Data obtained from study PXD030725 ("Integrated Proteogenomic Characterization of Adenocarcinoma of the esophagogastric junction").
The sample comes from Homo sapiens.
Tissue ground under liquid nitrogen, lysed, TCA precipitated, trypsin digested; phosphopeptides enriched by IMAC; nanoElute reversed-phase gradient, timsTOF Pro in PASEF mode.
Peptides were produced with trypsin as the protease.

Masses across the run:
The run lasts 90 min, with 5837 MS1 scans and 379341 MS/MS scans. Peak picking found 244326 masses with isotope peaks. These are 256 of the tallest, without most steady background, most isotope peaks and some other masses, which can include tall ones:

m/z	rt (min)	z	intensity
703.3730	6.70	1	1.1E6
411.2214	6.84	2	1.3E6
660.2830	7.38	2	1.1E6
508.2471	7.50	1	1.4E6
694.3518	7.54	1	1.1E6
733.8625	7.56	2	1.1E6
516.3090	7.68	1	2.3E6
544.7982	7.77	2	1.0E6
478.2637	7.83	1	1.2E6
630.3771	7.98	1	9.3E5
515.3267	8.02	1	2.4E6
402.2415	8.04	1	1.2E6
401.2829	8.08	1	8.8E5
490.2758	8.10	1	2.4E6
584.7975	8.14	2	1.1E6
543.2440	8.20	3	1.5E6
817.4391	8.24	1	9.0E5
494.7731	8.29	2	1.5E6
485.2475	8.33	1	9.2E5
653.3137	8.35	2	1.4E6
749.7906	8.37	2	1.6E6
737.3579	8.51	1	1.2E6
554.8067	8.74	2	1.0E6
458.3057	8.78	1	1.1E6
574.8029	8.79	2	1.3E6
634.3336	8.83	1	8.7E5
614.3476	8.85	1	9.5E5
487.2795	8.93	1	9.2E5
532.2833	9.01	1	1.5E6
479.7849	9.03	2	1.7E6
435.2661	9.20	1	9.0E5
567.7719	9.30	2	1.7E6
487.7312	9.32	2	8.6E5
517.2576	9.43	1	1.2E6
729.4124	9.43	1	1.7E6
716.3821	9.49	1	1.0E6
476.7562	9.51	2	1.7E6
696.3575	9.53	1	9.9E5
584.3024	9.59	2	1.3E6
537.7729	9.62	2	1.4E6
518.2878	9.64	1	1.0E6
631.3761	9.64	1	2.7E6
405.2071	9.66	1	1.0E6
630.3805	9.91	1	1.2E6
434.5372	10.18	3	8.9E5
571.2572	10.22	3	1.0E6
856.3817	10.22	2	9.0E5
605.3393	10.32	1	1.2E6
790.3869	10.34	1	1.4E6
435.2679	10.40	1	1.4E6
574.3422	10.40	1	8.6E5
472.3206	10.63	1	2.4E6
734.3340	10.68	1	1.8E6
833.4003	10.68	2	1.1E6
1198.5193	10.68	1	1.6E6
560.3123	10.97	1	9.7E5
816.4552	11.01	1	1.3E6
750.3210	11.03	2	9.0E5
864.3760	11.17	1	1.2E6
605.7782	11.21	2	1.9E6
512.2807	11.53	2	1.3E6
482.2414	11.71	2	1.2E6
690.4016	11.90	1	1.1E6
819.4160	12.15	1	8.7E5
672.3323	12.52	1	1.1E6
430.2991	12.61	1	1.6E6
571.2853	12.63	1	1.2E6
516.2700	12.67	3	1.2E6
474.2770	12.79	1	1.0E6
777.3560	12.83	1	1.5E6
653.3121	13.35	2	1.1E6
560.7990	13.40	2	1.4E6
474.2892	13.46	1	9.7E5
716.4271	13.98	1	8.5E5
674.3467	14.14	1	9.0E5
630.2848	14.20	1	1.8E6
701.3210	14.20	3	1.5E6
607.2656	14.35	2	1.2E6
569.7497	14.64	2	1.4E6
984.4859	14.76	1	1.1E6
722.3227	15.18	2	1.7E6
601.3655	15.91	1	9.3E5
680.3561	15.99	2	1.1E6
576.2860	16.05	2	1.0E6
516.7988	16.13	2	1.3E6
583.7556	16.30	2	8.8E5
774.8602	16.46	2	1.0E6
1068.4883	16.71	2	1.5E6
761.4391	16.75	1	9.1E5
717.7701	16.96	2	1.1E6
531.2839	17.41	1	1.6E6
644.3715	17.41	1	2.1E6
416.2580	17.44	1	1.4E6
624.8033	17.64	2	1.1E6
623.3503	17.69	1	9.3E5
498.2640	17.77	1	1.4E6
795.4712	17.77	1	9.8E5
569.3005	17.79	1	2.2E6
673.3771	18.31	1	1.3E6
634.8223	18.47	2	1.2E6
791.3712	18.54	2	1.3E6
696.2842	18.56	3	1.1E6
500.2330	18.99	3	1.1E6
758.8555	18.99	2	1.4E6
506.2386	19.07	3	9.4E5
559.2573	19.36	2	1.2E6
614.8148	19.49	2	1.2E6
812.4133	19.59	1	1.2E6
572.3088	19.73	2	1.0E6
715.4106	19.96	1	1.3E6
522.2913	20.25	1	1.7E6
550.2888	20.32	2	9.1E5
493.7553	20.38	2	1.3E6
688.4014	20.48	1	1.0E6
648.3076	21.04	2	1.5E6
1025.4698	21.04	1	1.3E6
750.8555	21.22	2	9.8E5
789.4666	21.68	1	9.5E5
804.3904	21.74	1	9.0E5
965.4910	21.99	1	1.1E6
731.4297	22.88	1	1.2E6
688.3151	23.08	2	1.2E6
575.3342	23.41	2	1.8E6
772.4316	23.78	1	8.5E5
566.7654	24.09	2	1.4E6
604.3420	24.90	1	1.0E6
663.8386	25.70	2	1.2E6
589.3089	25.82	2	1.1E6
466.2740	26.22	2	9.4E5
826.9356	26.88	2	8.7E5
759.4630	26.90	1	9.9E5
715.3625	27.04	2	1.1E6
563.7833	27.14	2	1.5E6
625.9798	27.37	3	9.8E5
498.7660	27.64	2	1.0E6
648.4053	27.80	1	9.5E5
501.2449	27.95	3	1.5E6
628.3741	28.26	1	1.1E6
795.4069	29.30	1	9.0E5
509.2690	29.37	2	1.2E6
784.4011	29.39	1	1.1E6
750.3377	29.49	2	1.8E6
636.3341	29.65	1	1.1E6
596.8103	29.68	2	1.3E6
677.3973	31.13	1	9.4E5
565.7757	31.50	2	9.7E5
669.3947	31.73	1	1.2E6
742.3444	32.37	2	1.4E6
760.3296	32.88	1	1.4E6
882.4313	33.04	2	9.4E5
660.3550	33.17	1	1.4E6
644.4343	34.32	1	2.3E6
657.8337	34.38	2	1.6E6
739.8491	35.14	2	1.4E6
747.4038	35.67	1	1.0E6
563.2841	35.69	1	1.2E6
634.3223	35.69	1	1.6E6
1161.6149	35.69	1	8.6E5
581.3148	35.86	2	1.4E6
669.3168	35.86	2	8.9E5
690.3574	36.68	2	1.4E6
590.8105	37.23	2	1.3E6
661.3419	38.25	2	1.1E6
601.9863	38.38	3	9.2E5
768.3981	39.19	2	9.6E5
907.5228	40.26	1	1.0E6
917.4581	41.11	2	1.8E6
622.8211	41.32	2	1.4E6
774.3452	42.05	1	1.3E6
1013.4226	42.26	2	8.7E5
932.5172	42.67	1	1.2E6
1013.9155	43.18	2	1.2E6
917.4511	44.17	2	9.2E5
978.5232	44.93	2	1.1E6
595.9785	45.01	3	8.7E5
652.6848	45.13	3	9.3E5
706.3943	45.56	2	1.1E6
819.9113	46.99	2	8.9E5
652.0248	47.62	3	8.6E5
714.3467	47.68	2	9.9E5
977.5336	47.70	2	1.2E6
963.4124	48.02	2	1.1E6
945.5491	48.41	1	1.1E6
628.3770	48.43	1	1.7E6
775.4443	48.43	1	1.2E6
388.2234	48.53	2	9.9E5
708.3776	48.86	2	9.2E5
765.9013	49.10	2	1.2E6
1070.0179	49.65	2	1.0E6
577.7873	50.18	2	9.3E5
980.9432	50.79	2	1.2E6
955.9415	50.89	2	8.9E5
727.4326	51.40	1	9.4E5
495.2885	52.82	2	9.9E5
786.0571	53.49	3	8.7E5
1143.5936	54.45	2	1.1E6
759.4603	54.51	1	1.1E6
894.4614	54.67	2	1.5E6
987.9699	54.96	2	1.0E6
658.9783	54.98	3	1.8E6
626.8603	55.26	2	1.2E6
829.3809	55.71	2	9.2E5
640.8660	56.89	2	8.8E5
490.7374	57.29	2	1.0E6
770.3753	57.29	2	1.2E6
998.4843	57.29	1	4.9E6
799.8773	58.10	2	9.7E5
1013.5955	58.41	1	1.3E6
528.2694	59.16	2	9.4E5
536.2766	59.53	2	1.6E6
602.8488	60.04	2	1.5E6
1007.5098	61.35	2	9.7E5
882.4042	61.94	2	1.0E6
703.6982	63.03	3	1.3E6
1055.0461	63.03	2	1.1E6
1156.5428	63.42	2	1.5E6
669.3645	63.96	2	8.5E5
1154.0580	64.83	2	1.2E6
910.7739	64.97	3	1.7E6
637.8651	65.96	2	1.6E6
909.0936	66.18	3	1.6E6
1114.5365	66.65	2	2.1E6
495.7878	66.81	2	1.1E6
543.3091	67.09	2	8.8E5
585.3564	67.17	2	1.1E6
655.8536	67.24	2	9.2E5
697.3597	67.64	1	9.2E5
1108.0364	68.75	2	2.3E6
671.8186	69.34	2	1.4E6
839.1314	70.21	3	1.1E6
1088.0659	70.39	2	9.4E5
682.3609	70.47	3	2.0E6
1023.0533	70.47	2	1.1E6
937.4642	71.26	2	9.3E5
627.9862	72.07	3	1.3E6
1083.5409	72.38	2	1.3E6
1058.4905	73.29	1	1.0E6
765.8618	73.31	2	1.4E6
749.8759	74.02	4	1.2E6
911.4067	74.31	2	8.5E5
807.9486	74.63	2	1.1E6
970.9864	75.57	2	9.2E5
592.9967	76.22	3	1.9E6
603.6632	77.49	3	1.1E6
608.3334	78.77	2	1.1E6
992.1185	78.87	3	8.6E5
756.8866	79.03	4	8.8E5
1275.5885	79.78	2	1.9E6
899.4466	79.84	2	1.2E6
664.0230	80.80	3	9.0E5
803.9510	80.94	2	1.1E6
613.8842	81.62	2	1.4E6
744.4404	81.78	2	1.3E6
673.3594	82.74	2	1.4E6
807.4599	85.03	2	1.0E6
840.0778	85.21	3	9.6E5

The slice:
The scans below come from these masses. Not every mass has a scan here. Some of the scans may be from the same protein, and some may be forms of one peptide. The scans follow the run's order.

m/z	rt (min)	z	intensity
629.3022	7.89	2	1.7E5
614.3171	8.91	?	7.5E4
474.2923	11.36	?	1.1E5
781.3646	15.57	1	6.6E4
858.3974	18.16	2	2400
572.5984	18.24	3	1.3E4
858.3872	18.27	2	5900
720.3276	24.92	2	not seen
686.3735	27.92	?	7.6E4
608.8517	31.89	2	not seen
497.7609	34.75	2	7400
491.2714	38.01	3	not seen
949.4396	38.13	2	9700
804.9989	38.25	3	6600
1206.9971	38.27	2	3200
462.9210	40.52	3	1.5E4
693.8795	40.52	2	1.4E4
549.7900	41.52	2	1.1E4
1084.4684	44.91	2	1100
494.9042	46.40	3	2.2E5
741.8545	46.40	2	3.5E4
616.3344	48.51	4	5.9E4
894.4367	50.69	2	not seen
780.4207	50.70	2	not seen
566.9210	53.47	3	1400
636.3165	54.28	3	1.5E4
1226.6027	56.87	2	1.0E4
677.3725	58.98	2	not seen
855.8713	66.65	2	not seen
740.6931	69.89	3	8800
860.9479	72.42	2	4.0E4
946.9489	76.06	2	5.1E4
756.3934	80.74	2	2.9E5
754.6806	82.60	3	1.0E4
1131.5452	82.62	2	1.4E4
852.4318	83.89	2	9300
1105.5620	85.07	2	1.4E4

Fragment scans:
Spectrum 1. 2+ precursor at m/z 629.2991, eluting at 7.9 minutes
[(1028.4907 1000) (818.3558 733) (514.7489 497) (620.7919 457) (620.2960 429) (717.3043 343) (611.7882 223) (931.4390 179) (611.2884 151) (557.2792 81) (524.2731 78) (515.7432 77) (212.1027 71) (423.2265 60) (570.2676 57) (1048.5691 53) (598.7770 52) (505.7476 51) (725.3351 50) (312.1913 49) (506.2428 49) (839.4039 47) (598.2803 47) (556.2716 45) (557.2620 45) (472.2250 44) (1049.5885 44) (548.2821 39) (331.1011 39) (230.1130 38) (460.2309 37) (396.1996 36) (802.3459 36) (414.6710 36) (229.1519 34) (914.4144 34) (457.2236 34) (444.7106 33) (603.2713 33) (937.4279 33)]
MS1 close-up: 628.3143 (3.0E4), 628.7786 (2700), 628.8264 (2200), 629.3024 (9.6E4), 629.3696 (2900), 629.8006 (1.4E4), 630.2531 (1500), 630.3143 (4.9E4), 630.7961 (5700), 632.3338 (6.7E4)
Annotation:
- y5, 557.28
- y6, 717.30
- y7, 818.36
- y8, 931.44
- y9, 1028.49
- y9 2+, 514.75
- b2, 230.11
- y3-NH3, 396.20
- y8-NH3, 914.41
- y9-H2O 2+, 505.75
- y10-H2O 2+, 556.27
- b2-H2O, 212.10
- b4-NH3, 423.23
- b5-NH3, 524.27
- precursor-H2O 2+, 620.30
- precursor-NH3 2+, 620.79
- int(TPL), 312.19
- int(PLTC(+57.02)), 472.23
Peptide call: QTPLTC(+57.02)SGHTR (99%)
Source protein: Serine-threonine kinase receptor-associated protein (STRAP, Q9Y3F4)

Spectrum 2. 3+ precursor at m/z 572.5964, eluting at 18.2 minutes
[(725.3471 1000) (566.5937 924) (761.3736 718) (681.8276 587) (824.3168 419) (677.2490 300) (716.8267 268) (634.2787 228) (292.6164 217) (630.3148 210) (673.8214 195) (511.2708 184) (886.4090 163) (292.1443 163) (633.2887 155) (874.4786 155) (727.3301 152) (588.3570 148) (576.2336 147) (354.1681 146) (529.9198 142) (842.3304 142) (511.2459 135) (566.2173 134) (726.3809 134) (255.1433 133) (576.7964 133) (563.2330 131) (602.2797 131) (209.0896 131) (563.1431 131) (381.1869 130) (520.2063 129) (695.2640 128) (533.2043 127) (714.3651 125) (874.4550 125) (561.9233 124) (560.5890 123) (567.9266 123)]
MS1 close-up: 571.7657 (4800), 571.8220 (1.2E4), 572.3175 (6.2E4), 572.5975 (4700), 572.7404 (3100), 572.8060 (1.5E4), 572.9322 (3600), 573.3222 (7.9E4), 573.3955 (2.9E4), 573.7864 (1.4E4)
Annotation:
- y5, 633.29
- y6, 761.37
- y6 2+, 381.19
- y7, 874.46
- y8 2+, 511.27
- y11 2+, 681.83
- y12 2+, 725.35
- b5, 566.22
- b6, 695.26
- b7, 842.33
- y12-NH3 2+, 716.83
- b6-H2O, 677.25
- b7-H2O, 824.32
- precursor-H2O 3+, 566.59
- int(PDEFI), 602.28
Peptide call: EHSPDEFIKDEQNK (99%)
Source protein: N-myc-interactor (NMI, Q13287)

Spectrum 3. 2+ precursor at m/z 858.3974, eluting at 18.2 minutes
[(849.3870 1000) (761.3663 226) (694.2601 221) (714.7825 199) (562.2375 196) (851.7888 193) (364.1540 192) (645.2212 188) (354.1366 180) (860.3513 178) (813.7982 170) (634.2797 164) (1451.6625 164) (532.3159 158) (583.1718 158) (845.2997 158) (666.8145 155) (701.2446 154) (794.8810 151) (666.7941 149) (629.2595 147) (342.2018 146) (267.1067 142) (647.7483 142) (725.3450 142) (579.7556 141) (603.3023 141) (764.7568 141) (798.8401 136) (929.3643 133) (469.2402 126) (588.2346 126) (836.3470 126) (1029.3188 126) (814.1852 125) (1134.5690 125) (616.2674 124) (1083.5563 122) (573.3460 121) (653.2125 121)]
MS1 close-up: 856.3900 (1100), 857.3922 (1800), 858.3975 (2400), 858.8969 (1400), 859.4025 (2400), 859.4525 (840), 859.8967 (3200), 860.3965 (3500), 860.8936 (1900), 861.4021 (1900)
Annotation:
- y6, 761.37
- y12 2+, 725.35
- b2, 267.11
- b3, 354.14
- y5-NH3, 616.27
- precursor-H2O 2+, 849.39
Peptide call: EHSPDEFIKDEQNK (60%)
Source protein: N-myc-interactor (NMI, Q13287), if the peptide is right

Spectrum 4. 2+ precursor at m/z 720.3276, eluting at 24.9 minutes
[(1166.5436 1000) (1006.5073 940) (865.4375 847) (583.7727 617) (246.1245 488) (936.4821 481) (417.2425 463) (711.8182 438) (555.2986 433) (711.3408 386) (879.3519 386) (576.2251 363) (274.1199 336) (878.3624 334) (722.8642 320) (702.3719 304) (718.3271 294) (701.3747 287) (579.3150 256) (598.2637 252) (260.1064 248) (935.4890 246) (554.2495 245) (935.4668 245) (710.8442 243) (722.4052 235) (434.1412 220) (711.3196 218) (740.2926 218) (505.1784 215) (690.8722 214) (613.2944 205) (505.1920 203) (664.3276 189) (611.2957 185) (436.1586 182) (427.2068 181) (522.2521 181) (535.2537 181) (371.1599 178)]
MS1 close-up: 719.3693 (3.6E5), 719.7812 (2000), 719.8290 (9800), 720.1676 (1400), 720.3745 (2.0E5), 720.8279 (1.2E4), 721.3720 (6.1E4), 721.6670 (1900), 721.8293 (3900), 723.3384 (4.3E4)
Annotation:
- y4, 417.24
- y6, 701.37
- y8, 935.47
- y9, 1006.51
- y10, 1166.54
- y10 2+, 583.77
- b2, 274.12
- b4, 505.19
- b5, 576.23
- a2, 246.12
- precursor-H2O 2+, 711.32
- precursor-NH3 2+, 711.82
Peptide call: C(+57.02)IC(+57.02)AAYFHQAAK (99%)
Source protein: Pre-mRNA-splicing factor ATP-dependent RNA helicase PRP16 (DHX38, Q92620)

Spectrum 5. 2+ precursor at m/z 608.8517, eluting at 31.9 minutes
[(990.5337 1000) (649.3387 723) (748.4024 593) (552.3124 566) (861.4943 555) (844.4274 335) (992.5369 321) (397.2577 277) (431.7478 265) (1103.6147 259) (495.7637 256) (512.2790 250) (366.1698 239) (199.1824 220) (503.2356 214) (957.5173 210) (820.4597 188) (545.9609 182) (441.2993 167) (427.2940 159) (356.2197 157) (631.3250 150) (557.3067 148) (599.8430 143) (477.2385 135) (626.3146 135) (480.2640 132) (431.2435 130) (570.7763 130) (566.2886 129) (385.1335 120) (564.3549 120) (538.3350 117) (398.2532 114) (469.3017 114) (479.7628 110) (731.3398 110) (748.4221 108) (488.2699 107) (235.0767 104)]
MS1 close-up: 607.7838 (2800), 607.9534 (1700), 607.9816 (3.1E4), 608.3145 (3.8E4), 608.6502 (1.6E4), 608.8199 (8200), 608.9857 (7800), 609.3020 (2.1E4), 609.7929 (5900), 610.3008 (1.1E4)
Annotation:
- y3, 397.26
- y4, 512.28
- y5, 649.34
- y6, 748.40
- y7, 861.49
- y7 2+, 431.24
- y8, 990.53
- y8 2+, 495.76
- y9, 1103.61
- y9 2+, 552.31
- b3, 356.22
- b4, 469.30
- b7, 820.46
- b8, 957.52
- y5-H2O, 631.33
- a2, 199.18
- precursor-H2O 2+, 599.84
- int(HDHL), 503.24
Peptide call: ILELVHDHLK (99%)
Source protein: Signal transducer and activator of transcription 2 (STAT2, P52630)

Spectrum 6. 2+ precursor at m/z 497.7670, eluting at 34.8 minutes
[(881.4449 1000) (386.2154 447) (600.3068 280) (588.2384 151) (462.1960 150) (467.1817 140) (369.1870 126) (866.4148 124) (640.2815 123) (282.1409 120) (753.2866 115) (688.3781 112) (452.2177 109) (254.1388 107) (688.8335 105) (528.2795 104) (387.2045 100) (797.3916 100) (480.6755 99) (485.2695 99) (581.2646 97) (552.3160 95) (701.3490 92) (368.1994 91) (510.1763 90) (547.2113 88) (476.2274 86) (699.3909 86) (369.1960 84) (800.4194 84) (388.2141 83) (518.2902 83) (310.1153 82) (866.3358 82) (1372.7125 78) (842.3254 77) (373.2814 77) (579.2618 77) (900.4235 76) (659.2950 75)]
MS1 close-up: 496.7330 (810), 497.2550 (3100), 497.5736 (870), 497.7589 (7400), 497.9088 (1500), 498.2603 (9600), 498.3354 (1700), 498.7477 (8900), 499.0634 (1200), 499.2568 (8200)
Annotation: no assignments
Peptide call: none found

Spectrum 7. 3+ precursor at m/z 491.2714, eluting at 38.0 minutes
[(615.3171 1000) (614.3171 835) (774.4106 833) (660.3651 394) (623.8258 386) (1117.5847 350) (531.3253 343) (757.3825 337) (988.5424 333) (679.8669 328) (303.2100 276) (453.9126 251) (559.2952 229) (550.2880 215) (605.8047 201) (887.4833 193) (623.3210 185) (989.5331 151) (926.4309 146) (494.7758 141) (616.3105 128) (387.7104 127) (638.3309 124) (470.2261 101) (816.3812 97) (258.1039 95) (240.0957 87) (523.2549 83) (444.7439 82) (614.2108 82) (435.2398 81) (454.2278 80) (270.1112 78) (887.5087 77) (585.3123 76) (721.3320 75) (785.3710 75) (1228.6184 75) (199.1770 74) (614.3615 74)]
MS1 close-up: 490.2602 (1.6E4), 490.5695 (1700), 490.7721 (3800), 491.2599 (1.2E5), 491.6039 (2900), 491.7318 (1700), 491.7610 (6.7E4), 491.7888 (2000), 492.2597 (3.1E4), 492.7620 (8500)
Annotation:
- y2, 303.21
- y4, 531.33
- y5, 660.37
- y6, 774.41
- y6 2+, 387.71
- y7, 887.48
- y8, 988.54
- y8 2+, 494.78
- y9, 1117.58
- y9 2+, 559.30
- y10 2+, 623.32
- y11 2+, 679.87
- y6-NH3, 757.38
- y7-H2O 2+, 435.24
- y9-H2O 2+, 550.29
- y10-NH3, 1228.62
- y10-H2O 2+, 614.32
- a2, 199.18
Peptide call: ILQETLNELDKR (99%)
Source protein: Signal transducer and activator of transcription 2 (STAT2, P52630)

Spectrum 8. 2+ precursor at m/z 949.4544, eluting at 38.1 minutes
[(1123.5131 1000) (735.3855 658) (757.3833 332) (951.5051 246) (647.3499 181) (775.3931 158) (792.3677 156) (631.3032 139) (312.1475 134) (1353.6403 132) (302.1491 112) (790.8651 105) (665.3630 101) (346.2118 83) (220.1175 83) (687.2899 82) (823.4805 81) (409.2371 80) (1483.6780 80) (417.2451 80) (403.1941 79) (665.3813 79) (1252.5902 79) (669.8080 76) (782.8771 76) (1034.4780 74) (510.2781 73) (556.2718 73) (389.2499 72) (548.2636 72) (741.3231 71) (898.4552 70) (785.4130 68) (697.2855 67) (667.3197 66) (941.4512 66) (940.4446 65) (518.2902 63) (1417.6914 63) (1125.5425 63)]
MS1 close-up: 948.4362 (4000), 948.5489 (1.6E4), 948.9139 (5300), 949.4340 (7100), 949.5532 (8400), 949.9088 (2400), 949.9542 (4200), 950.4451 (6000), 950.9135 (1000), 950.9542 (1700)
Annotation:
- y3, 409.24
- y4, 510.28
- y6, 735.39
- y9, 1123.51
- y12 2+, 741.32
- y13 2+, 790.87
- b4, 417.25
- b6, 647.35
- b7, 775.39
- b7-H2O, 757.38
- a4, 389.25
- precursor-H2O 2+, 940.44
- int(FVV), 346.21
Peptide call: AFVVETQPC(+57.02)MPQTPHR (90%)
Source protein: Signal transducer and activator of transcription 2 (STAT2, P52630)

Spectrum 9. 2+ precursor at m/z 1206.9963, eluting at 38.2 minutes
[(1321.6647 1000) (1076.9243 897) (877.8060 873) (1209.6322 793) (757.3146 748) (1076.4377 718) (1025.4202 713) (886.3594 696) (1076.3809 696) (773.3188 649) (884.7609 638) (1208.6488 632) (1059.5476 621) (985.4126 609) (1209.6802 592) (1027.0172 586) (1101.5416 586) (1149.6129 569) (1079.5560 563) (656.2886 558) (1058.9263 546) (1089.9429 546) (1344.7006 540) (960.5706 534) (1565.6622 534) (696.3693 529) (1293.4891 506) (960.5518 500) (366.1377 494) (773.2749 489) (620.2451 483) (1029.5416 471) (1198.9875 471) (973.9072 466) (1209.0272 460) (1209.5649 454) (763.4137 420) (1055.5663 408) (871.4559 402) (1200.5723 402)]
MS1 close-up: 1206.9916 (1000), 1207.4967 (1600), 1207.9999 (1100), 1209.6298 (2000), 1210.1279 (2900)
Annotation:
- y5, 620.25
- y6, 757.31
- y7, 886.36
- y8, 985.41
- y18 2+, 1025.42
- y19 2+, 1089.94
- b19 2+, 1076.44
Peptide call: FSESSEGGITC(+57.02)SWVEHQDDDK (90%)
Source protein: Signal transducer and activator of transcription 2 (STAT2, P52630)

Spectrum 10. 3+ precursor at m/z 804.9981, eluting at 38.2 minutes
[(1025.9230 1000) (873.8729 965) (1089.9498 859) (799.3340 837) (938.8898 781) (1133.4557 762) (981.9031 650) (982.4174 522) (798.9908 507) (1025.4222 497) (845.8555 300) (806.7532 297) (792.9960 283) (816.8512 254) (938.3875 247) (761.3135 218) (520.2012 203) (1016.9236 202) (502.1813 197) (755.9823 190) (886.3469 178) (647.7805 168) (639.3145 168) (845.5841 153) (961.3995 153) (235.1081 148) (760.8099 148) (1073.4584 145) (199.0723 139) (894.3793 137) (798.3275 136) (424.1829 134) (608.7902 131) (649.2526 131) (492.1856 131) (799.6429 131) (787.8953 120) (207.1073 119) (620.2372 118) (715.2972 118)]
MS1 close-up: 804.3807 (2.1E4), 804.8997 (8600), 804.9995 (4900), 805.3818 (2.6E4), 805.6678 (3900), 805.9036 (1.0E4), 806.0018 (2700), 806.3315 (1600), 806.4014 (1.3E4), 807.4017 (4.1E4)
The same neutral mass as scan 9, at another charge and at about the same time. Recurring here: that scan's y7, y18 2+ and y19 2+.
Annotation:
- y4, 492.19
- y7, 886.35
- y13 2+, 816.85
- y15 2+, 873.87
- y16 2+, 938.39
- y17 2+, 981.90
- y18 2+, 1025.42
- y19 2+, 1089.95
- y20 2+, 1133.46
- b2, 235.11
- b9, 894.38
- b17 2+, 961.40
- b5-H2O, 520.20
- b6-H2O, 649.25
- precursor-H2O 3+, 798.99
- y18 2+ M+1, 1025.92
Peptide call: FSESSEGGITC(+57.02)SWVEHQDDDK (99%)
Source protein: Signal transducer and activator of transcription 2 (STAT2, P52630)

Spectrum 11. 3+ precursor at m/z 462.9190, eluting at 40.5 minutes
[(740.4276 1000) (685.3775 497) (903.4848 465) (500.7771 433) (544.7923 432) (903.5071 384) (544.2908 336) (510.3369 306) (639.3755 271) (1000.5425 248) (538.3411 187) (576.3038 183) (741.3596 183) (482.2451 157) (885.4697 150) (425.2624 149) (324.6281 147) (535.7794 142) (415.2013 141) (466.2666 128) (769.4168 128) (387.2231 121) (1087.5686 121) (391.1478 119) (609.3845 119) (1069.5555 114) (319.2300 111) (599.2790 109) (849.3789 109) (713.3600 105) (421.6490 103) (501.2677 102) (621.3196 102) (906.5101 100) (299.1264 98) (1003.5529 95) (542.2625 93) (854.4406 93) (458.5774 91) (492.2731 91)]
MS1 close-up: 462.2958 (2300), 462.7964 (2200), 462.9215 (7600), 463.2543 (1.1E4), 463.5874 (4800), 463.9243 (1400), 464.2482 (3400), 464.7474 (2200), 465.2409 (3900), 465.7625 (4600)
Annotation:
- y4, 510.34
- y5, 639.38
- y6, 740.43
- y7, 903.48
- y8, 1000.54
- y8 2+, 500.78
- y9, 1087.57
- y9 2+, 544.29
- b4, 387.22
- y7-H2O, 885.47
- y9-H2O, 1069.56
- y9-NH3 2+, 535.78
- b5-H2O, 466.27
- y9 2+ M+1, 544.79
Peptide call: VTVSPYTEIHLK (99%)
Source protein: N-myc-interactor (NMI, Q13287)

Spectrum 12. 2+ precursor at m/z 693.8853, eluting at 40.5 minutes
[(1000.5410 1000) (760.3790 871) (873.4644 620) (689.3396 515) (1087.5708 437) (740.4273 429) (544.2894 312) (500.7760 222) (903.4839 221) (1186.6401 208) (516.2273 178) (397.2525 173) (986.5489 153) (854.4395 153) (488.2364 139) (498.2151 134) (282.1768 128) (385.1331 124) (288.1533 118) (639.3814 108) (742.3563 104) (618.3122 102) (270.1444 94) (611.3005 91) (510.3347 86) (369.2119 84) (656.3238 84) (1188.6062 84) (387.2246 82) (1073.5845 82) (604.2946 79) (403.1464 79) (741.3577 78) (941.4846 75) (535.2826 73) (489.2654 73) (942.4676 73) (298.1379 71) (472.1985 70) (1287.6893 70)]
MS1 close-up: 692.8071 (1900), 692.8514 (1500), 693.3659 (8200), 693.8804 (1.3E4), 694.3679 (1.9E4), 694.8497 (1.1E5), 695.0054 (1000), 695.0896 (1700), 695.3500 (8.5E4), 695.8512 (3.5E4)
The same neutral mass as scan 11, at another charge and at about the same time. The peaks in common include that scan's y4, y5, y6, y7, y8, y8 2+, y9 and y9 2+.
Annotation:
- y3, 397.25
- y4, 510.33
- y5, 639.38
- y6, 740.43
- y7, 903.48
- y8, 1000.54
- y8 2+, 500.78
- y9, 1087.57
- y9 2+, 544.29
- y10, 1186.64
- y11, 1287.69
- b4, 387.22
- y9-H2O 2+, 535.28
- b3-H2O, 282.18
- b4-H2O, 369.21
- int(TVS-H2O), 270.14
- int(TVS), 288.15
- int(PYTEI), 604.29
- int(PYTEIH), 741.36
Peptide call: VTVSPYTEIHLK (99%)
Source protein: N-myc-interactor (NMI, Q13287)
Further peaks fit a co-eluting peptide: AEDSLLAAEEAAAK [z=2] - b4 403.15, y5 489.27, b5 516.23, y7 689.34, y8 760.38, y9 873.46, y10 986.55, y11 1073.58, y12 1188.61

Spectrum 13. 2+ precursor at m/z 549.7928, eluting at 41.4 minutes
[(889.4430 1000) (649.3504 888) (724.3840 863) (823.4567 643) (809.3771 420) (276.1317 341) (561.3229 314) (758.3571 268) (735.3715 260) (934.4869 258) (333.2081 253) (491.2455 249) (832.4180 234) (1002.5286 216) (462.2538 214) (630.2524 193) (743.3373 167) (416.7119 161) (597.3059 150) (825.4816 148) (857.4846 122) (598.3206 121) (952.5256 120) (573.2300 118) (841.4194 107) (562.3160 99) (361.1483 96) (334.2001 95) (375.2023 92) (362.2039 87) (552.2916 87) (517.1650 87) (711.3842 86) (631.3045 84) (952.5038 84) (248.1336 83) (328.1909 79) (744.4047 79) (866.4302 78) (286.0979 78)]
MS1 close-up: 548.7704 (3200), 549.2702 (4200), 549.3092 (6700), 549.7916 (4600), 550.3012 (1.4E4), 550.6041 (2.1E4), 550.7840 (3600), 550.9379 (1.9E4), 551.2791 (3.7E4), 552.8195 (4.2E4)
Annotation:
- y3, 333.21
- y4, 462.25
- y5, 561.32
- y6, 724.38
- y7, 823.46
- b2, 276.13
- b3, 375.20
- y8-NH3, 934.49
- int(VYV), 362.20
- int(VYVE), 491.25
Peptide call: FQVYVEVSK (99%)
Source protein: N-myc-interactor (NMI, Q13287)

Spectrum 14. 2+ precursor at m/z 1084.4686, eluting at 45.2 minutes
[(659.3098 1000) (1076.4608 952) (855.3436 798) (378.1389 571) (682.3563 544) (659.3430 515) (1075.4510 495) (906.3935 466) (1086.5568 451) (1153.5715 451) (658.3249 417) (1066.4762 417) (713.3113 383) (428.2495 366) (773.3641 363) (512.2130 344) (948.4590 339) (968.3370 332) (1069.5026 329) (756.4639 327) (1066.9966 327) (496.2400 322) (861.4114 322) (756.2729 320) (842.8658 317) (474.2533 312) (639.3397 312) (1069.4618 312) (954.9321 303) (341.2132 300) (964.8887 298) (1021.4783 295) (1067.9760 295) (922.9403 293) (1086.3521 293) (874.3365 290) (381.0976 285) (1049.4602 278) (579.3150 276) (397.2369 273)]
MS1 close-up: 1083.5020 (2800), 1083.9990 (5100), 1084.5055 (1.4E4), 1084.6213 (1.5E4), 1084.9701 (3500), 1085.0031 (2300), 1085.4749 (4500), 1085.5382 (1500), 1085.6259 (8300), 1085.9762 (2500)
Annotation: no assignments
Peptide call: not identified

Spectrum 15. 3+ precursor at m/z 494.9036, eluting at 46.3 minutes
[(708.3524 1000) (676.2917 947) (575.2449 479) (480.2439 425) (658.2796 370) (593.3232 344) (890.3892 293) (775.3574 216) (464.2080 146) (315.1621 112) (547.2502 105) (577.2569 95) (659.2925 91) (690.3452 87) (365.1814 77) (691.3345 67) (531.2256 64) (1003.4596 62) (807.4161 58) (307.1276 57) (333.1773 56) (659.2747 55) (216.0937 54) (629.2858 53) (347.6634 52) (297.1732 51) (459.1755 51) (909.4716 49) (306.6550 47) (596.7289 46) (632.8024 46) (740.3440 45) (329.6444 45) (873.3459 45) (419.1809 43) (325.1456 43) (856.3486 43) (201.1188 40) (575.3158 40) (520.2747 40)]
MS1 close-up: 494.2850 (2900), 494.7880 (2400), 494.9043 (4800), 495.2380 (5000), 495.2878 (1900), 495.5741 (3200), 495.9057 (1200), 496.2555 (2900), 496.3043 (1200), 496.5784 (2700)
Annotation:
- y4 2+, 297.17
- b5, 575.24
- b6, 676.29
- b7, 775.36
- b8, 890.39
- y5-NH3, 691.33
- b6-H2O, 658.28
- a5, 547.25
Peptide call: LATC(+57.02)ETVDFWLK (50%)
Source protein: Endosome/lysosome-associated apoptosis and autophagy regulator family member 2 (ELAPOR2, A8MWY0), if the peptide is right

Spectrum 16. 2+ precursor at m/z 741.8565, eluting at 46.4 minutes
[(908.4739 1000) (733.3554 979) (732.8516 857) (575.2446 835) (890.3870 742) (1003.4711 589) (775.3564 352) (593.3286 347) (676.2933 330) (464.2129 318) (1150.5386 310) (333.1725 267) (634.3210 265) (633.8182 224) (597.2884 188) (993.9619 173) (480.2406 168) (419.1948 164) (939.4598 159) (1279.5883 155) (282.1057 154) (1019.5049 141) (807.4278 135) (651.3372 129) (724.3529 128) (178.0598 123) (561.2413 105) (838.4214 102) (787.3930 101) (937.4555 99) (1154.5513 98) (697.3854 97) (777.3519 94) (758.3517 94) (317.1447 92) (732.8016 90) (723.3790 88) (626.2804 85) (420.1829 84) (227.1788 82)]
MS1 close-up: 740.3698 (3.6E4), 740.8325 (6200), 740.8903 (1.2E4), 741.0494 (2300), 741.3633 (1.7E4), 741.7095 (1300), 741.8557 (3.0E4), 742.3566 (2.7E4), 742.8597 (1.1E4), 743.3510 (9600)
Annotation:
- y4, 593.33
- y6, 807.43
- y7, 908.47
- b5, 575.24
- b6, 676.29
- b7, 775.36
- b8, 890.39
- y8-H2O, 1019.50
- precursor-H2O 2+, 732.85
- precursor-NH3 2+, 733.36
Peptide call: LATC(+57.02)ETVDFWLK (55%)
Source protein: Endosome/lysosome-associated apoptosis and autophagy regulator family member 2 (ELAPOR2, A8MWY0), if the peptide is right

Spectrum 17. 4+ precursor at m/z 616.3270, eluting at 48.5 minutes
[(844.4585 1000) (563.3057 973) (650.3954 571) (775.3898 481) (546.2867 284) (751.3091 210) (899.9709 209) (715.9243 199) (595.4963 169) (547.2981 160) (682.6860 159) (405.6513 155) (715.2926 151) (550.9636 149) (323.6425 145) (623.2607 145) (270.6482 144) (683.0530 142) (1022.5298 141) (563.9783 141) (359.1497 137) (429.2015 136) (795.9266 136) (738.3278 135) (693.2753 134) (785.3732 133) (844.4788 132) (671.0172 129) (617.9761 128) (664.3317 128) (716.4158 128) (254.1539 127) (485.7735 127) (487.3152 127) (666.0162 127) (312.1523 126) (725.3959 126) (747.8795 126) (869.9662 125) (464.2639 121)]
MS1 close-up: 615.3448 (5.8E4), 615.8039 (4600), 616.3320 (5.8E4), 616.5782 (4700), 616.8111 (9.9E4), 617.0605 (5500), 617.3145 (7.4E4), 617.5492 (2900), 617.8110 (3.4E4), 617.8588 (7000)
Annotation:
- y8 2+, 487.32
- y11 2+, 650.40
- y12 2+, 715.92
- y13 2+, 795.93
- y14 2+, 844.46
- y14 3+, 563.31
- y17 3+, 682.69
- b5, 546.29
- b7, 775.39
- y15-NH3 2+, 899.97
Peptide call: AFVVETQPC(+57.02)MPQTPHRPLILK (90%)
Source protein: Signal transducer and activator of transcription 2 (STAT2, P52630)

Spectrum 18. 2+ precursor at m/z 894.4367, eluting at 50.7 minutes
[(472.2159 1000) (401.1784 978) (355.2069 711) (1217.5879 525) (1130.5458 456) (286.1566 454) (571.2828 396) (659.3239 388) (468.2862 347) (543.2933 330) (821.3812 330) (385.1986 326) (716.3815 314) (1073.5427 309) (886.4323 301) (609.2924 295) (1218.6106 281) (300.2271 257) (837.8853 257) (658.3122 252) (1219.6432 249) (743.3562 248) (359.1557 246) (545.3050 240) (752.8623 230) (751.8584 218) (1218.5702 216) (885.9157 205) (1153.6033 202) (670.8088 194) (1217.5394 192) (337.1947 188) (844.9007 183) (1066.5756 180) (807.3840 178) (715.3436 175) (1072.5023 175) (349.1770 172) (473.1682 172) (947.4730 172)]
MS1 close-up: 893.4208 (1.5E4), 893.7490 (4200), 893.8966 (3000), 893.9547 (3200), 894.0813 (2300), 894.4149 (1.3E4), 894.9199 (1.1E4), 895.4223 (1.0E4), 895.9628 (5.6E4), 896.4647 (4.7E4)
Annotation:
- y3, 355.21
- y4, 468.29
- y6, 716.38
- y9, 1073.54
- y10, 1130.55
- y11, 1217.59
- y11 2+, 609.29
- y14 2+, 751.86
- y15 2+, 844.90
- b2, 286.16
- b3, 401.18
- b4, 472.22
- b5, 571.28
- b6, 658.31
- b7, 715.34
- b10, 1072.50
- b15 2+, 821.38
- y3-H2O, 337.19
- y14-NH3 2+, 743.36
- a5, 543.29
- precursor-NH3 2+, 885.92
- int(VSGD), 359.16
Peptide call: VWDAVSGDELM(+15.99)TLAHK (99%)
Source protein: Serine-threonine kinase receptor-associated protein (STRAP, Q9Y3F4)

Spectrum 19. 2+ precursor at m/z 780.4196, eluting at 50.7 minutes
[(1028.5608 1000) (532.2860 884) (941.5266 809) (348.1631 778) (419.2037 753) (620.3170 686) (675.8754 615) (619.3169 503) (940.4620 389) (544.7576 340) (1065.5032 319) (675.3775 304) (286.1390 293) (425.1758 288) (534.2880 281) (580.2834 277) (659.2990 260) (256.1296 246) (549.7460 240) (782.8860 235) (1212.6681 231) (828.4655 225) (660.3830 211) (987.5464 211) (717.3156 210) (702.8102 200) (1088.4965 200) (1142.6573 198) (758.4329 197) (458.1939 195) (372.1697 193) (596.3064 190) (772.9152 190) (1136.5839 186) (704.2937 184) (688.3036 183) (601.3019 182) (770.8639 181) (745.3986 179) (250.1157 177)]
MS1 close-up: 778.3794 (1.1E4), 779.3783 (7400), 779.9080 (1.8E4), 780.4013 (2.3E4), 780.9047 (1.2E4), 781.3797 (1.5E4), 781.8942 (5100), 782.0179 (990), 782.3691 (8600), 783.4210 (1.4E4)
Annotation:
- y8, 941.53
- y9, 1028.56
- y11, 1212.67
- y12 2+, 675.38
- b3, 348.16
- b4, 419.20
- b5, 532.29
- b6, 619.32
- b10, 1088.50
- b10 2+, 544.76
- b6-H2O, 601.30
Peptide call: (-17.03)-QVHALSPEENVIIK (90%)
Source protein: DNA damage-regulated autophagy modulator protein 2 (DRAM2, Q6UX65)

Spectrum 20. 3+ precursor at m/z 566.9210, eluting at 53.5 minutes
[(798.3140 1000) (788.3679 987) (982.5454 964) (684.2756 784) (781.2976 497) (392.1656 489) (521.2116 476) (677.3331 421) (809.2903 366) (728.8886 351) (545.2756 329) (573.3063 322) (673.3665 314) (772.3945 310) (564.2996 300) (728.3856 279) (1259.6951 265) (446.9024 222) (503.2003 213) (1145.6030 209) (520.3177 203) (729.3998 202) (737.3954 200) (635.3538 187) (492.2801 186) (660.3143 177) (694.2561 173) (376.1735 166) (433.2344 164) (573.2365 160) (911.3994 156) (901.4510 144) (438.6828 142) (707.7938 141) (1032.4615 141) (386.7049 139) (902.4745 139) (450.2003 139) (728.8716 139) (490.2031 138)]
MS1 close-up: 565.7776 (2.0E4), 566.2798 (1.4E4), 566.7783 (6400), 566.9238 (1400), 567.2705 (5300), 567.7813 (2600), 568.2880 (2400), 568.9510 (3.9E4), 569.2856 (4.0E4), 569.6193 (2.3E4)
Annotation:
- y3, 392.17
- y4, 521.21
- y5, 684.28
- y6, 798.31
- y7, 911.40
- b5, 660.31
- b6, 788.37
- b7, 901.45
- y4-H2O, 503.20
- y6-NH3, 781.30
Peptide call: FHFLDQLNYEC(+57.02)GR (99%)
Source protein: Signal transducer and activator of transcription 2 (STAT2, P52630)

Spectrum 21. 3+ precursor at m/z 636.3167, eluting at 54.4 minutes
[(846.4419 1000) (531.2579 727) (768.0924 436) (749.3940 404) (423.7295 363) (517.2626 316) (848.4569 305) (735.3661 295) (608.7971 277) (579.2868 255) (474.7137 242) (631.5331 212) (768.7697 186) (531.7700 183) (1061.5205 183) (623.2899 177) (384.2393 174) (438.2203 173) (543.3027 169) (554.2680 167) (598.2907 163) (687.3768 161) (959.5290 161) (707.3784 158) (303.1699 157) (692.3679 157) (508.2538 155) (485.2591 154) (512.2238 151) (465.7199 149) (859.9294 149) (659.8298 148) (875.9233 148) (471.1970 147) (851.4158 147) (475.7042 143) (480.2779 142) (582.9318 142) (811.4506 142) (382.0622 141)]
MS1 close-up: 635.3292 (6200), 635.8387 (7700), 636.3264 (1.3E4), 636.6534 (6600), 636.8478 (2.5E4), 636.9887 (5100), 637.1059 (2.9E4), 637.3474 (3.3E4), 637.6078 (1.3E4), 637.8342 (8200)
Annotation:
- y4, 579.29
- y5, 692.37
- y6, 749.39
- y7, 846.44
- y7 2+, 423.73
- y8, 959.53
- y8 2+, 480.28
- y14 2+, 859.93
- b8 2+, 474.71
- b9, 1061.52
- b9 2+, 531.26
- y14-NH3 2+, 851.42
- b8-H2O 2+, 465.72
Peptide call: STHIWAHDLPGLFEQR (90%)
Source protein: Mitogen-activated protein kinase kinase kinase kinase 2 (MAP4K2, Q12851)

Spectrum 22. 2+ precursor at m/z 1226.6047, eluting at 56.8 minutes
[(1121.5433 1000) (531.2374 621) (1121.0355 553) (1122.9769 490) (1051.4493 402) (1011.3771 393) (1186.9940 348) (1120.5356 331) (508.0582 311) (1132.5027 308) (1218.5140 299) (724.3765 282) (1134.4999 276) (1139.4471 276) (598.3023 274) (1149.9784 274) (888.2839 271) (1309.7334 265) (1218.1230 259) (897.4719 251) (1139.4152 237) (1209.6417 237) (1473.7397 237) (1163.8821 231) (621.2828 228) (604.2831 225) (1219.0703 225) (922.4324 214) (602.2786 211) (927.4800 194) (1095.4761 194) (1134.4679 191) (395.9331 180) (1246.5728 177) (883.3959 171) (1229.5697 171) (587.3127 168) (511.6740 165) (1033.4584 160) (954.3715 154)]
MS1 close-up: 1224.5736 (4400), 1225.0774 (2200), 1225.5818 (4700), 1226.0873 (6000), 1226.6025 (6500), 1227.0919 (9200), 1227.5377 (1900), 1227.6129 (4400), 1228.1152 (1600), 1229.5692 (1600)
Annotation:
- y5, 531.24
- y6, 602.28
- y10, 1033.46
- y11, 1132.50
- y21 2+, 1120.54
- b7, 724.38
- precursor-NH3 2+, 1218.12
- y21 2+ M+1, 1121.04
- y21 2+ M+2, 1121.54
Peptide call: VIPDDLAQQNLIVSNTEAPGDDK (90%)
Source protein: Desmocollin-2 (DSC2, Q02487)

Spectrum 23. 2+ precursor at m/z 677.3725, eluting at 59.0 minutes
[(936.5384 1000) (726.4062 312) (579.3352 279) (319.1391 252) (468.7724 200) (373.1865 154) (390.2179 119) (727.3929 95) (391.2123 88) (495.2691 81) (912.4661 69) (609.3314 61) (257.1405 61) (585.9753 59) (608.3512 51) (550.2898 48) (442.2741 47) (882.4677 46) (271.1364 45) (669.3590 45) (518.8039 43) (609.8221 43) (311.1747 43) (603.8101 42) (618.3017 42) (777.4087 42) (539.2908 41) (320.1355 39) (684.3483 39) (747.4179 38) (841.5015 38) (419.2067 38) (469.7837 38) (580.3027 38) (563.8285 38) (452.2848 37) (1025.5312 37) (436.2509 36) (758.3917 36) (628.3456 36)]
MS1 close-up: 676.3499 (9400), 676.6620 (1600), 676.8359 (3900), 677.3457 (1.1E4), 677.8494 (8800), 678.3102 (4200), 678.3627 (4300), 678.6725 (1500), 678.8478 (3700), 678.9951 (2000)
Annotation:
- y4, 442.27
- y5, 579.34
- y6, 726.41
- y8, 936.54
- y8 2+, 468.77
- b3, 319.14
- b6, 628.35
- b8, 912.47
- b7-NH3, 758.39
- int(PIFH), 495.27
- int(PIFHI), 608.35
Peptide call: FGNVPIFHIPGR (90%)
Source protein: Pre-mRNA-splicing factor ATP-dependent RNA helicase PRP16 (DHX38, Q92620)

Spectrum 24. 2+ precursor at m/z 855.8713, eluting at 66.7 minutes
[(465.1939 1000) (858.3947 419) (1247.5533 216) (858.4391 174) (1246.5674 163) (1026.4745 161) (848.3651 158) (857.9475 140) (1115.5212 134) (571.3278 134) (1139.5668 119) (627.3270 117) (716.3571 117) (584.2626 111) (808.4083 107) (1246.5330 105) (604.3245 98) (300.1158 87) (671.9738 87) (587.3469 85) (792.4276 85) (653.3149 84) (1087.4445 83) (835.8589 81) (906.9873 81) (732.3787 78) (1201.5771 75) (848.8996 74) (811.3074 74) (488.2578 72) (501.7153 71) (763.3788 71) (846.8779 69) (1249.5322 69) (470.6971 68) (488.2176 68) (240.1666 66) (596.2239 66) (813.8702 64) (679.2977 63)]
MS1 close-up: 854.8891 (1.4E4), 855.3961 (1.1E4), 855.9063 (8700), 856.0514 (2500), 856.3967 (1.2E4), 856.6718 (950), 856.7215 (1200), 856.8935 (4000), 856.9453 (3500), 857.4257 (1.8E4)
Annotation:
- y4, 465.19
- b7, 848.37
- b9 2+, 501.72
- b10, 1115.52
- b11, 1246.57
- precursor-H2O 2+, 846.88
Peptide call: PSHFYTDGPLMPSDF (80%)
Source protein: Signal transducer and activator of transcription 2 (STAT2, P52630), if the peptide is right

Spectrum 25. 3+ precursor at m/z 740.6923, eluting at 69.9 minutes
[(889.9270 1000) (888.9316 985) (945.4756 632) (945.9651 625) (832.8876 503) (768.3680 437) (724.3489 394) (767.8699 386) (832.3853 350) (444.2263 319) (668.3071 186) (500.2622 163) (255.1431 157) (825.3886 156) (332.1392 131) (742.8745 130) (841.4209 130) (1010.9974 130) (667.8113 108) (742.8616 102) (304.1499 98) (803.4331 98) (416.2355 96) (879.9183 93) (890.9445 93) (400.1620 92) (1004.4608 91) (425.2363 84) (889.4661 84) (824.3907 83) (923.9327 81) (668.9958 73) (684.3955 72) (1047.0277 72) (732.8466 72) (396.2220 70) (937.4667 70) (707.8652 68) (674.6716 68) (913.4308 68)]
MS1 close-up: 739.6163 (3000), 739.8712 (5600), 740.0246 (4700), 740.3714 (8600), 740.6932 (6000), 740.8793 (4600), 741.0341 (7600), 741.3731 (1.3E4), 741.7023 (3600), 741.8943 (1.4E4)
Annotation:
- y6, 841.42
- y7, 1004.46
- y10 2+, 667.81
- y11 2+, 724.35
- y12 2+, 767.87
- y13 2+, 832.39
- y14 2+, 888.93
- y15 2+, 945.48
- y16 2+, 1011.00
- b5, 444.23
- y6-NH3, 824.39
- y14-H2O 2+, 879.92
- a5, 416.24
- y12 2+ M+1, 768.37
- y13 2+ M+1, 832.89
Peptide call: GAAMIIESLGLC(+57.02)YHLHC(+57.02)FK (99%)
Source protein: LIM domain only protein 7 (LMO7, Q8WWI1)

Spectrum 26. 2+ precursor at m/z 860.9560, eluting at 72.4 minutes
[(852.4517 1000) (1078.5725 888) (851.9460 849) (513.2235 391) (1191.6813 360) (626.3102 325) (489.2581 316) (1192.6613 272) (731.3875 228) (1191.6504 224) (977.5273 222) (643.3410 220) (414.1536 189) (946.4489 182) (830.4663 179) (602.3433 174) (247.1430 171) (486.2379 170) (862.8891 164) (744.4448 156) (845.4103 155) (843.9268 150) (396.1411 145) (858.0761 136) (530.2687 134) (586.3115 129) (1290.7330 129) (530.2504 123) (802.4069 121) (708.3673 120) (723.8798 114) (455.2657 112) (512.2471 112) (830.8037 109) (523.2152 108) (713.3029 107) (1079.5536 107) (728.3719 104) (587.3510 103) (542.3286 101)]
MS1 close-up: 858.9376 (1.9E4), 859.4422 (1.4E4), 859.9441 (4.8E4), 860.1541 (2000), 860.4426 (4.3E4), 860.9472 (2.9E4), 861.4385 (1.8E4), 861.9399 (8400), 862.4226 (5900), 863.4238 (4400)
Annotation:
- y5, 489.26
- y6, 602.34
- y7, 731.39
- y8, 830.47
- y9, 977.53
- y10, 1078.57
- y11, 1191.65
- y12, 1290.73
- b6, 530.25
- b7, 643.34
- b5-NH3, 414.15
- b6-H2O, 512.25
- b6-NH3, 513.22
- b7-NH3, 626.31
- precursor-H2O 2+, 851.95
- precursor-NH3 2+, 852.45
- int(FV), 247.14
- y11 M+1, 1192.66
Peptide call: QSGSAVITFVEIGVADK (99%)
Source protein: N-myc-interactor (NMI, Q13287)

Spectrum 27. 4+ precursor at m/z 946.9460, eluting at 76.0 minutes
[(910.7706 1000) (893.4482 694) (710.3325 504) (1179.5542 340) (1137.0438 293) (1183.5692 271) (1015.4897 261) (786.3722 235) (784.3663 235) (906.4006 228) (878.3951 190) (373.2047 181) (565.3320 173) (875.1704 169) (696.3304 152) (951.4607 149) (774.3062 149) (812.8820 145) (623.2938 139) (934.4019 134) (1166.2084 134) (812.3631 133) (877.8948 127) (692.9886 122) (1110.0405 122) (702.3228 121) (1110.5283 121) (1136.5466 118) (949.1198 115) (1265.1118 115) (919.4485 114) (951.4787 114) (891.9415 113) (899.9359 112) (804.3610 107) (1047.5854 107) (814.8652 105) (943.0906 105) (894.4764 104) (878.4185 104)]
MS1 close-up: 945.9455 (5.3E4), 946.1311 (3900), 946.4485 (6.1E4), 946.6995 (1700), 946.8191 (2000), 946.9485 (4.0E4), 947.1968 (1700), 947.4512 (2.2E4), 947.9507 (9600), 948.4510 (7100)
Annotation:
- y17 2+, 1015.49
- b8, 934.40
- b13 2+, 710.33
- b15 2+, 812.36
- b16 2+, 877.89
- b17 2+, 906.40
- b31 3+, 1179.55
- b16 2+ M+1, 878.40
Peptide call: TGMPC(+57.02)HLHPTSSLFGMGYTPDYIVYHELVMTTK selected as M+1 (60%)
Source protein: Pre-mRNA-splicing factor ATP-dependent RNA helicase PRP16 (DHX38, Q92620), if the peptide is right

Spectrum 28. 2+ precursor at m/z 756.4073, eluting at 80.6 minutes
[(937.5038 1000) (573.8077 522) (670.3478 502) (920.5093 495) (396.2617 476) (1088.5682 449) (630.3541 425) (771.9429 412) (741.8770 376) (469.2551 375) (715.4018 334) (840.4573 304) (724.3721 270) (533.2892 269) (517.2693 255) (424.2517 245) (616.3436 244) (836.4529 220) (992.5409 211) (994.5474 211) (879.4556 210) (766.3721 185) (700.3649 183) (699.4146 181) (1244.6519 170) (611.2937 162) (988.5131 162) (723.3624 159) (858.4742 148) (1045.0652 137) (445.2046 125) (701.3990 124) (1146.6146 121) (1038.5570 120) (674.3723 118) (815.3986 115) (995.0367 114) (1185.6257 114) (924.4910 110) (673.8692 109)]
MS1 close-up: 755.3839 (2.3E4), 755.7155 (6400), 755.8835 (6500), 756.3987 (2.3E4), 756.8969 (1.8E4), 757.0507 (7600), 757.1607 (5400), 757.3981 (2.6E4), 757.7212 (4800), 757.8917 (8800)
Annotation:
- y5, 616.34
- y7, 858.47
- y9, 1088.57
- y11, 1244.65
- b5, 424.25
- b10 2+, 517.27
- b11, 1146.61
- b11 2+, 573.81
- b12 2+, 630.35
- b13 2+, 673.87
- y7-H2O, 840.46
- a5, 396.26
- b13 2+ M+1, 674.37
Peptide call: GPLGVTEELHIISF (99%)
Source protein: Signal transducer and activator of transcription 2 (STAT2, P52630)

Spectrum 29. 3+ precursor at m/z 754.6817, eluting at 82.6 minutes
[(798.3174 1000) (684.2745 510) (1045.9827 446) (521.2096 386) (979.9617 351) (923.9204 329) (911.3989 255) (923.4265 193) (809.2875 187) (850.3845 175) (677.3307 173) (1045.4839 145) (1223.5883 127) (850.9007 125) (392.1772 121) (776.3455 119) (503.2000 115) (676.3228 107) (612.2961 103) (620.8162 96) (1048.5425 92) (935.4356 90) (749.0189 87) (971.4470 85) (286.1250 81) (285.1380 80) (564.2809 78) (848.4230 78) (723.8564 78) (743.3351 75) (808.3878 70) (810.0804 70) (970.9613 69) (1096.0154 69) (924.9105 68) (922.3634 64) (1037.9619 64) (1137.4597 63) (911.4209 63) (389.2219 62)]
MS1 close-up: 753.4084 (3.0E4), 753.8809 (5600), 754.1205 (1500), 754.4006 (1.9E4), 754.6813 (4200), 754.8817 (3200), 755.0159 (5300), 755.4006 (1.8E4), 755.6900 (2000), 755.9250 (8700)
Relative to scan 20, the neutral mass is about 563.28 Da heavier. The peaks in common include scan 20's y4, y5, y6 and y7. Shifted by that mass: that scan's b5 to 1223.59 (b10 here).
Annotation:
- y3, 392.18
- y4, 521.21
- y5, 684.27
- y6, 798.32
- y7, 911.40
- y12 2+, 776.35
- y14 2+, 923.43
- y15 2+, 979.96
- y16 2+, 1045.48
- y17 2+, 1096.02
- b5, 564.28
- b7, 848.42
- b10, 1223.59
- b10 2+, 612.30
- b11 2+, 676.32
- y4-H2O, 503.20
- y9-NH3, 1137.46
- y15-H2O 2+, 970.96
- y15-NH3 2+, 971.45
- b3-H2O, 286.13
- b12-H2O 2+, 723.86
- precursor-NH3 3+, 749.02
- y14 2+ M+1, 923.92
Peptide call: ATMLFFHFLDQLNYEC(+57.02)GR (99%)
Source protein: Signal transducer and activator of transcription 2 (STAT2, P52630)

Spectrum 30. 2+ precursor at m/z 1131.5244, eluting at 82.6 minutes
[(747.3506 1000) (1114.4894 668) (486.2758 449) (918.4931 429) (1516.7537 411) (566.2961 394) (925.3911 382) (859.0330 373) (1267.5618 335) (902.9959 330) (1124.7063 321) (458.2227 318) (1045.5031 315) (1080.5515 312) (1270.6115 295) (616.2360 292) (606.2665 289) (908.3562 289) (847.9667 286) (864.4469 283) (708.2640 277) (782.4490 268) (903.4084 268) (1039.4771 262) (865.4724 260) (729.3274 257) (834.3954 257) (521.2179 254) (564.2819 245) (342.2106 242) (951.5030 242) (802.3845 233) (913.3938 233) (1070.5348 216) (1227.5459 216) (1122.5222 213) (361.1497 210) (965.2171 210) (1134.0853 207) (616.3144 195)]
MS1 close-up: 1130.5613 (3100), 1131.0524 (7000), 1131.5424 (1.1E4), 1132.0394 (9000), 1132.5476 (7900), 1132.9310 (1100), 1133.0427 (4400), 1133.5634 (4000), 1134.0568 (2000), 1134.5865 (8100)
Same neutral mass as scan 29, in a different charge state and at about the same time. Shared peaks include scan 29's b5, y4 and y16 2+.
Annotation:
- y4, 521.22
- y8, 1039.48
- y10, 1267.56
- y16 2+, 1045.50
- b5, 564.28
- precursor-H2O 2+, 1122.52
Peptide call: ATMLFFHFLDQLNYEC(+57.02)GR (90%)
Source protein: Signal transducer and activator of transcription 2 (STAT2, P52630)

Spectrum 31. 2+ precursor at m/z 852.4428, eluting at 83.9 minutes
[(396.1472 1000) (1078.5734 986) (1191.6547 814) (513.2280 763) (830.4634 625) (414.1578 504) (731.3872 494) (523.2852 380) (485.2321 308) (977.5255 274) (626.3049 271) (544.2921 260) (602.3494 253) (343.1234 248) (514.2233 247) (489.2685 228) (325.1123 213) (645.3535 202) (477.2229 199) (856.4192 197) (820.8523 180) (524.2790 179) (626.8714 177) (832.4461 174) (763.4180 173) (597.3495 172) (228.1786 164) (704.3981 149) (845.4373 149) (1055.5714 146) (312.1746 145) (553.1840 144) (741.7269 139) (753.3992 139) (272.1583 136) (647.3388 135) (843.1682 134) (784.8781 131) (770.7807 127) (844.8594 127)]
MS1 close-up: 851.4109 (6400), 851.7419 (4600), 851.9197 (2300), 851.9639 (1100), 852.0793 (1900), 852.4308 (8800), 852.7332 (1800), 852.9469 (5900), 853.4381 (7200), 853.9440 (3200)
Compared with scan 26, the neutral mass is about 17.03 Da lighter. Shared peaks include scan 26's y5, y6, y7, y8, y9, y10 and y11. Shifted by that mass: scan 26's b6 to 513.23, b7 to 626.30.
Annotation:
- y5, 489.27
- y6, 602.35
- y7, 731.39
- y8, 830.46
- y9, 977.53
- y10, 1078.57
- y11, 1191.65
- y15 2+, 753.40
- b4, 343.12
- b5, 414.16
- b6, 513.23
- b7, 626.30
- b4-H2O, 325.11
- b5-H2O, 396.15
- b9-H2O, 856.42
- a6, 485.23
Peptide call: (-17.03)-QSGSAVITFVEIGVADK (99%)
Source protein: N-myc-interactor (NMI, Q13287)

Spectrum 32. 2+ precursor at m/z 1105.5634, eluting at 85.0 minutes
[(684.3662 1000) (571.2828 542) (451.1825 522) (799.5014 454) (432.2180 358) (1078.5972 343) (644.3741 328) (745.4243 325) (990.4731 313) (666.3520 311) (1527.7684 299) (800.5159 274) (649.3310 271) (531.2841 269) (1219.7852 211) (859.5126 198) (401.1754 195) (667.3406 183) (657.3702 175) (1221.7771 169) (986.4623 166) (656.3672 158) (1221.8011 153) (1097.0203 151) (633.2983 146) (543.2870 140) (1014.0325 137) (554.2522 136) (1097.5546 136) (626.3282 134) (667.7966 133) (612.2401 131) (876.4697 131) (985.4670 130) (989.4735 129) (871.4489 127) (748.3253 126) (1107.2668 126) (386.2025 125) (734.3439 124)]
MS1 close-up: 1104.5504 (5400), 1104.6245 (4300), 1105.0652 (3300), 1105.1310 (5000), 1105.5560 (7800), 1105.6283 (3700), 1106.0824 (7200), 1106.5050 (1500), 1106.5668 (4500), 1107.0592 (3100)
Annotation:
- y3, 432.22
- y4, 531.28
- y5, 644.37
- y6, 745.42
- y9, 1078.60
- b4, 401.18
- b6, 571.28
- b7, 684.37
- b9, 985.47
- b6-NH3, 554.25
- b7-H2O, 666.35
- b7-NH3, 667.34
- a6, 543.29
- a7, 656.37
- int(SQGL), 386.20
Peptide call: GQSQGLIWDFGYLTLVEQR (99%)
Source protein: Signal transducer and activator of transcription 2 (STAT2, P52630)

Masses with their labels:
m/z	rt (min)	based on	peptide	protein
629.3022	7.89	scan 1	QTPLTC(+57.02)SGHTR	STRAP
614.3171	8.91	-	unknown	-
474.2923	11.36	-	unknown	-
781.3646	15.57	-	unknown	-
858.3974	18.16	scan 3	EHSPDEFIKDEQNK (uncertain)	NMI, if the peptide is right
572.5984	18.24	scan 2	EHSPDEFIKDEQNK	NMI
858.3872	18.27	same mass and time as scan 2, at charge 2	EHSPDEFIKDEQNK	NMI
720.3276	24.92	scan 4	C(+57.02)IC(+57.02)AAYFHQAAK	DHX38
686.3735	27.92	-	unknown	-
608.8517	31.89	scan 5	ILELVHDHLK	STAT2
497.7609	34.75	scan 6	unknown	-
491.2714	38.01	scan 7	ILQETLNELDKR	STAT2
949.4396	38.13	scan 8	AFVVETQPC(+57.02)MPQTPHR	STAT2
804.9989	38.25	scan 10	FSESSEGGITC(+57.02)SWVEHQDDDK	STAT2
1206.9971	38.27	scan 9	FSESSEGGITC(+57.02)SWVEHQDDDK	STAT2
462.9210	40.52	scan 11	VTVSPYTEIHLK	NMI
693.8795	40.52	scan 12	VTVSPYTEIHLK	NMI
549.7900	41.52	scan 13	FQVYVEVSK	NMI
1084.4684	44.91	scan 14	unknown	-
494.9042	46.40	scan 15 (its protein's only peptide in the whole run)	LATC(+57.02)ETVDFWLK (uncertain)	ELAPOR2, if the peptide is right (rests on one peptide)
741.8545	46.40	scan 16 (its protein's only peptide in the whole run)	LATC(+57.02)ETVDFWLK (uncertain)	ELAPOR2, if the peptide is right (rests on one peptide)
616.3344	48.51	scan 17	AFVVETQPC(+57.02)MPQTPHRPLILK	STAT2
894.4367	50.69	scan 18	VWDAVSGDELM(+15.99)TLAHK	STRAP
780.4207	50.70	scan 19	(-17.03)-QVHALSPEENVIIK	DRAM2
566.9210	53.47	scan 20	FHFLDQLNYEC(+57.02)GR	STAT2
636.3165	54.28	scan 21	STHIWAHDLPGLFEQR	MAP4K2
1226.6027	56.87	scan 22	VIPDDLAQQNLIVSNTEAPGDDK	DSC2
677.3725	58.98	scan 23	FGNVPIFHIPGR	DHX38
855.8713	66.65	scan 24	PSHFYTDGPLMPSDF (uncertain)	STAT2, if the peptide is right
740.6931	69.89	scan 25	GAAMIIESLGLC(+57.02)YHLHC(+57.02)FK	LMO7
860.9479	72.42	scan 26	QSGSAVITFVEIGVADK	NMI
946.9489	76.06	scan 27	TGMPC(+57.02)HLHPTSSLFGMGYTPDYIVYHELVMTTK selected as M+1 (uncertain)	DHX38, if the peptide is right
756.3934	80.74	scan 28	GPLGVTEELHIISF	STAT2
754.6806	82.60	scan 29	ATMLFFHFLDQLNYEC(+57.02)GR	STAT2
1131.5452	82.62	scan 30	ATMLFFHFLDQLNYEC(+57.02)GR	STAT2
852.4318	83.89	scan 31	(-17.03)-QSGSAVITFVEIGVADK	NMI
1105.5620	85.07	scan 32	GQSQGLIWDFGYLTLVEQR	STAT2

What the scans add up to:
- Scans 1 and 18: 2 peptides of Serine-threonine kinase receptor-associated protein (STRAP, Q9Y3F4). These scans cover residues 5-15 and 85-100 of its 350 residues.
- Scans 2, 11, 12, 13, 26 and 31: 4 peptides of N-myc-interactor (NMI, Q13287). These scans cover residues 14-27, 148-156, 199-215 and 233-244 of its 307 residues. Scan 3 may belong here too.
- Scans 4 and 23: 2 peptides of Pre-mRNA-splicing factor ATP-dependent RNA helicase PRP16 (DHX38, Q92620). These scans cover residues 696-707 and 1072-1083 of its 1227 residues. Scan 27 may belong here too.
- Scans 5, 7, 8, 9, 10, 17, 20, 28, 29, 30 and 32: 9 peptides of Signal transducer and activator of transcription 2 (STAT2, P52630). These scans cover residues 56-73, 198-209, 315-335, 391-409, 420-433, 560-569 and 602-622 of its 851 residues. Scan 24 may belong here too.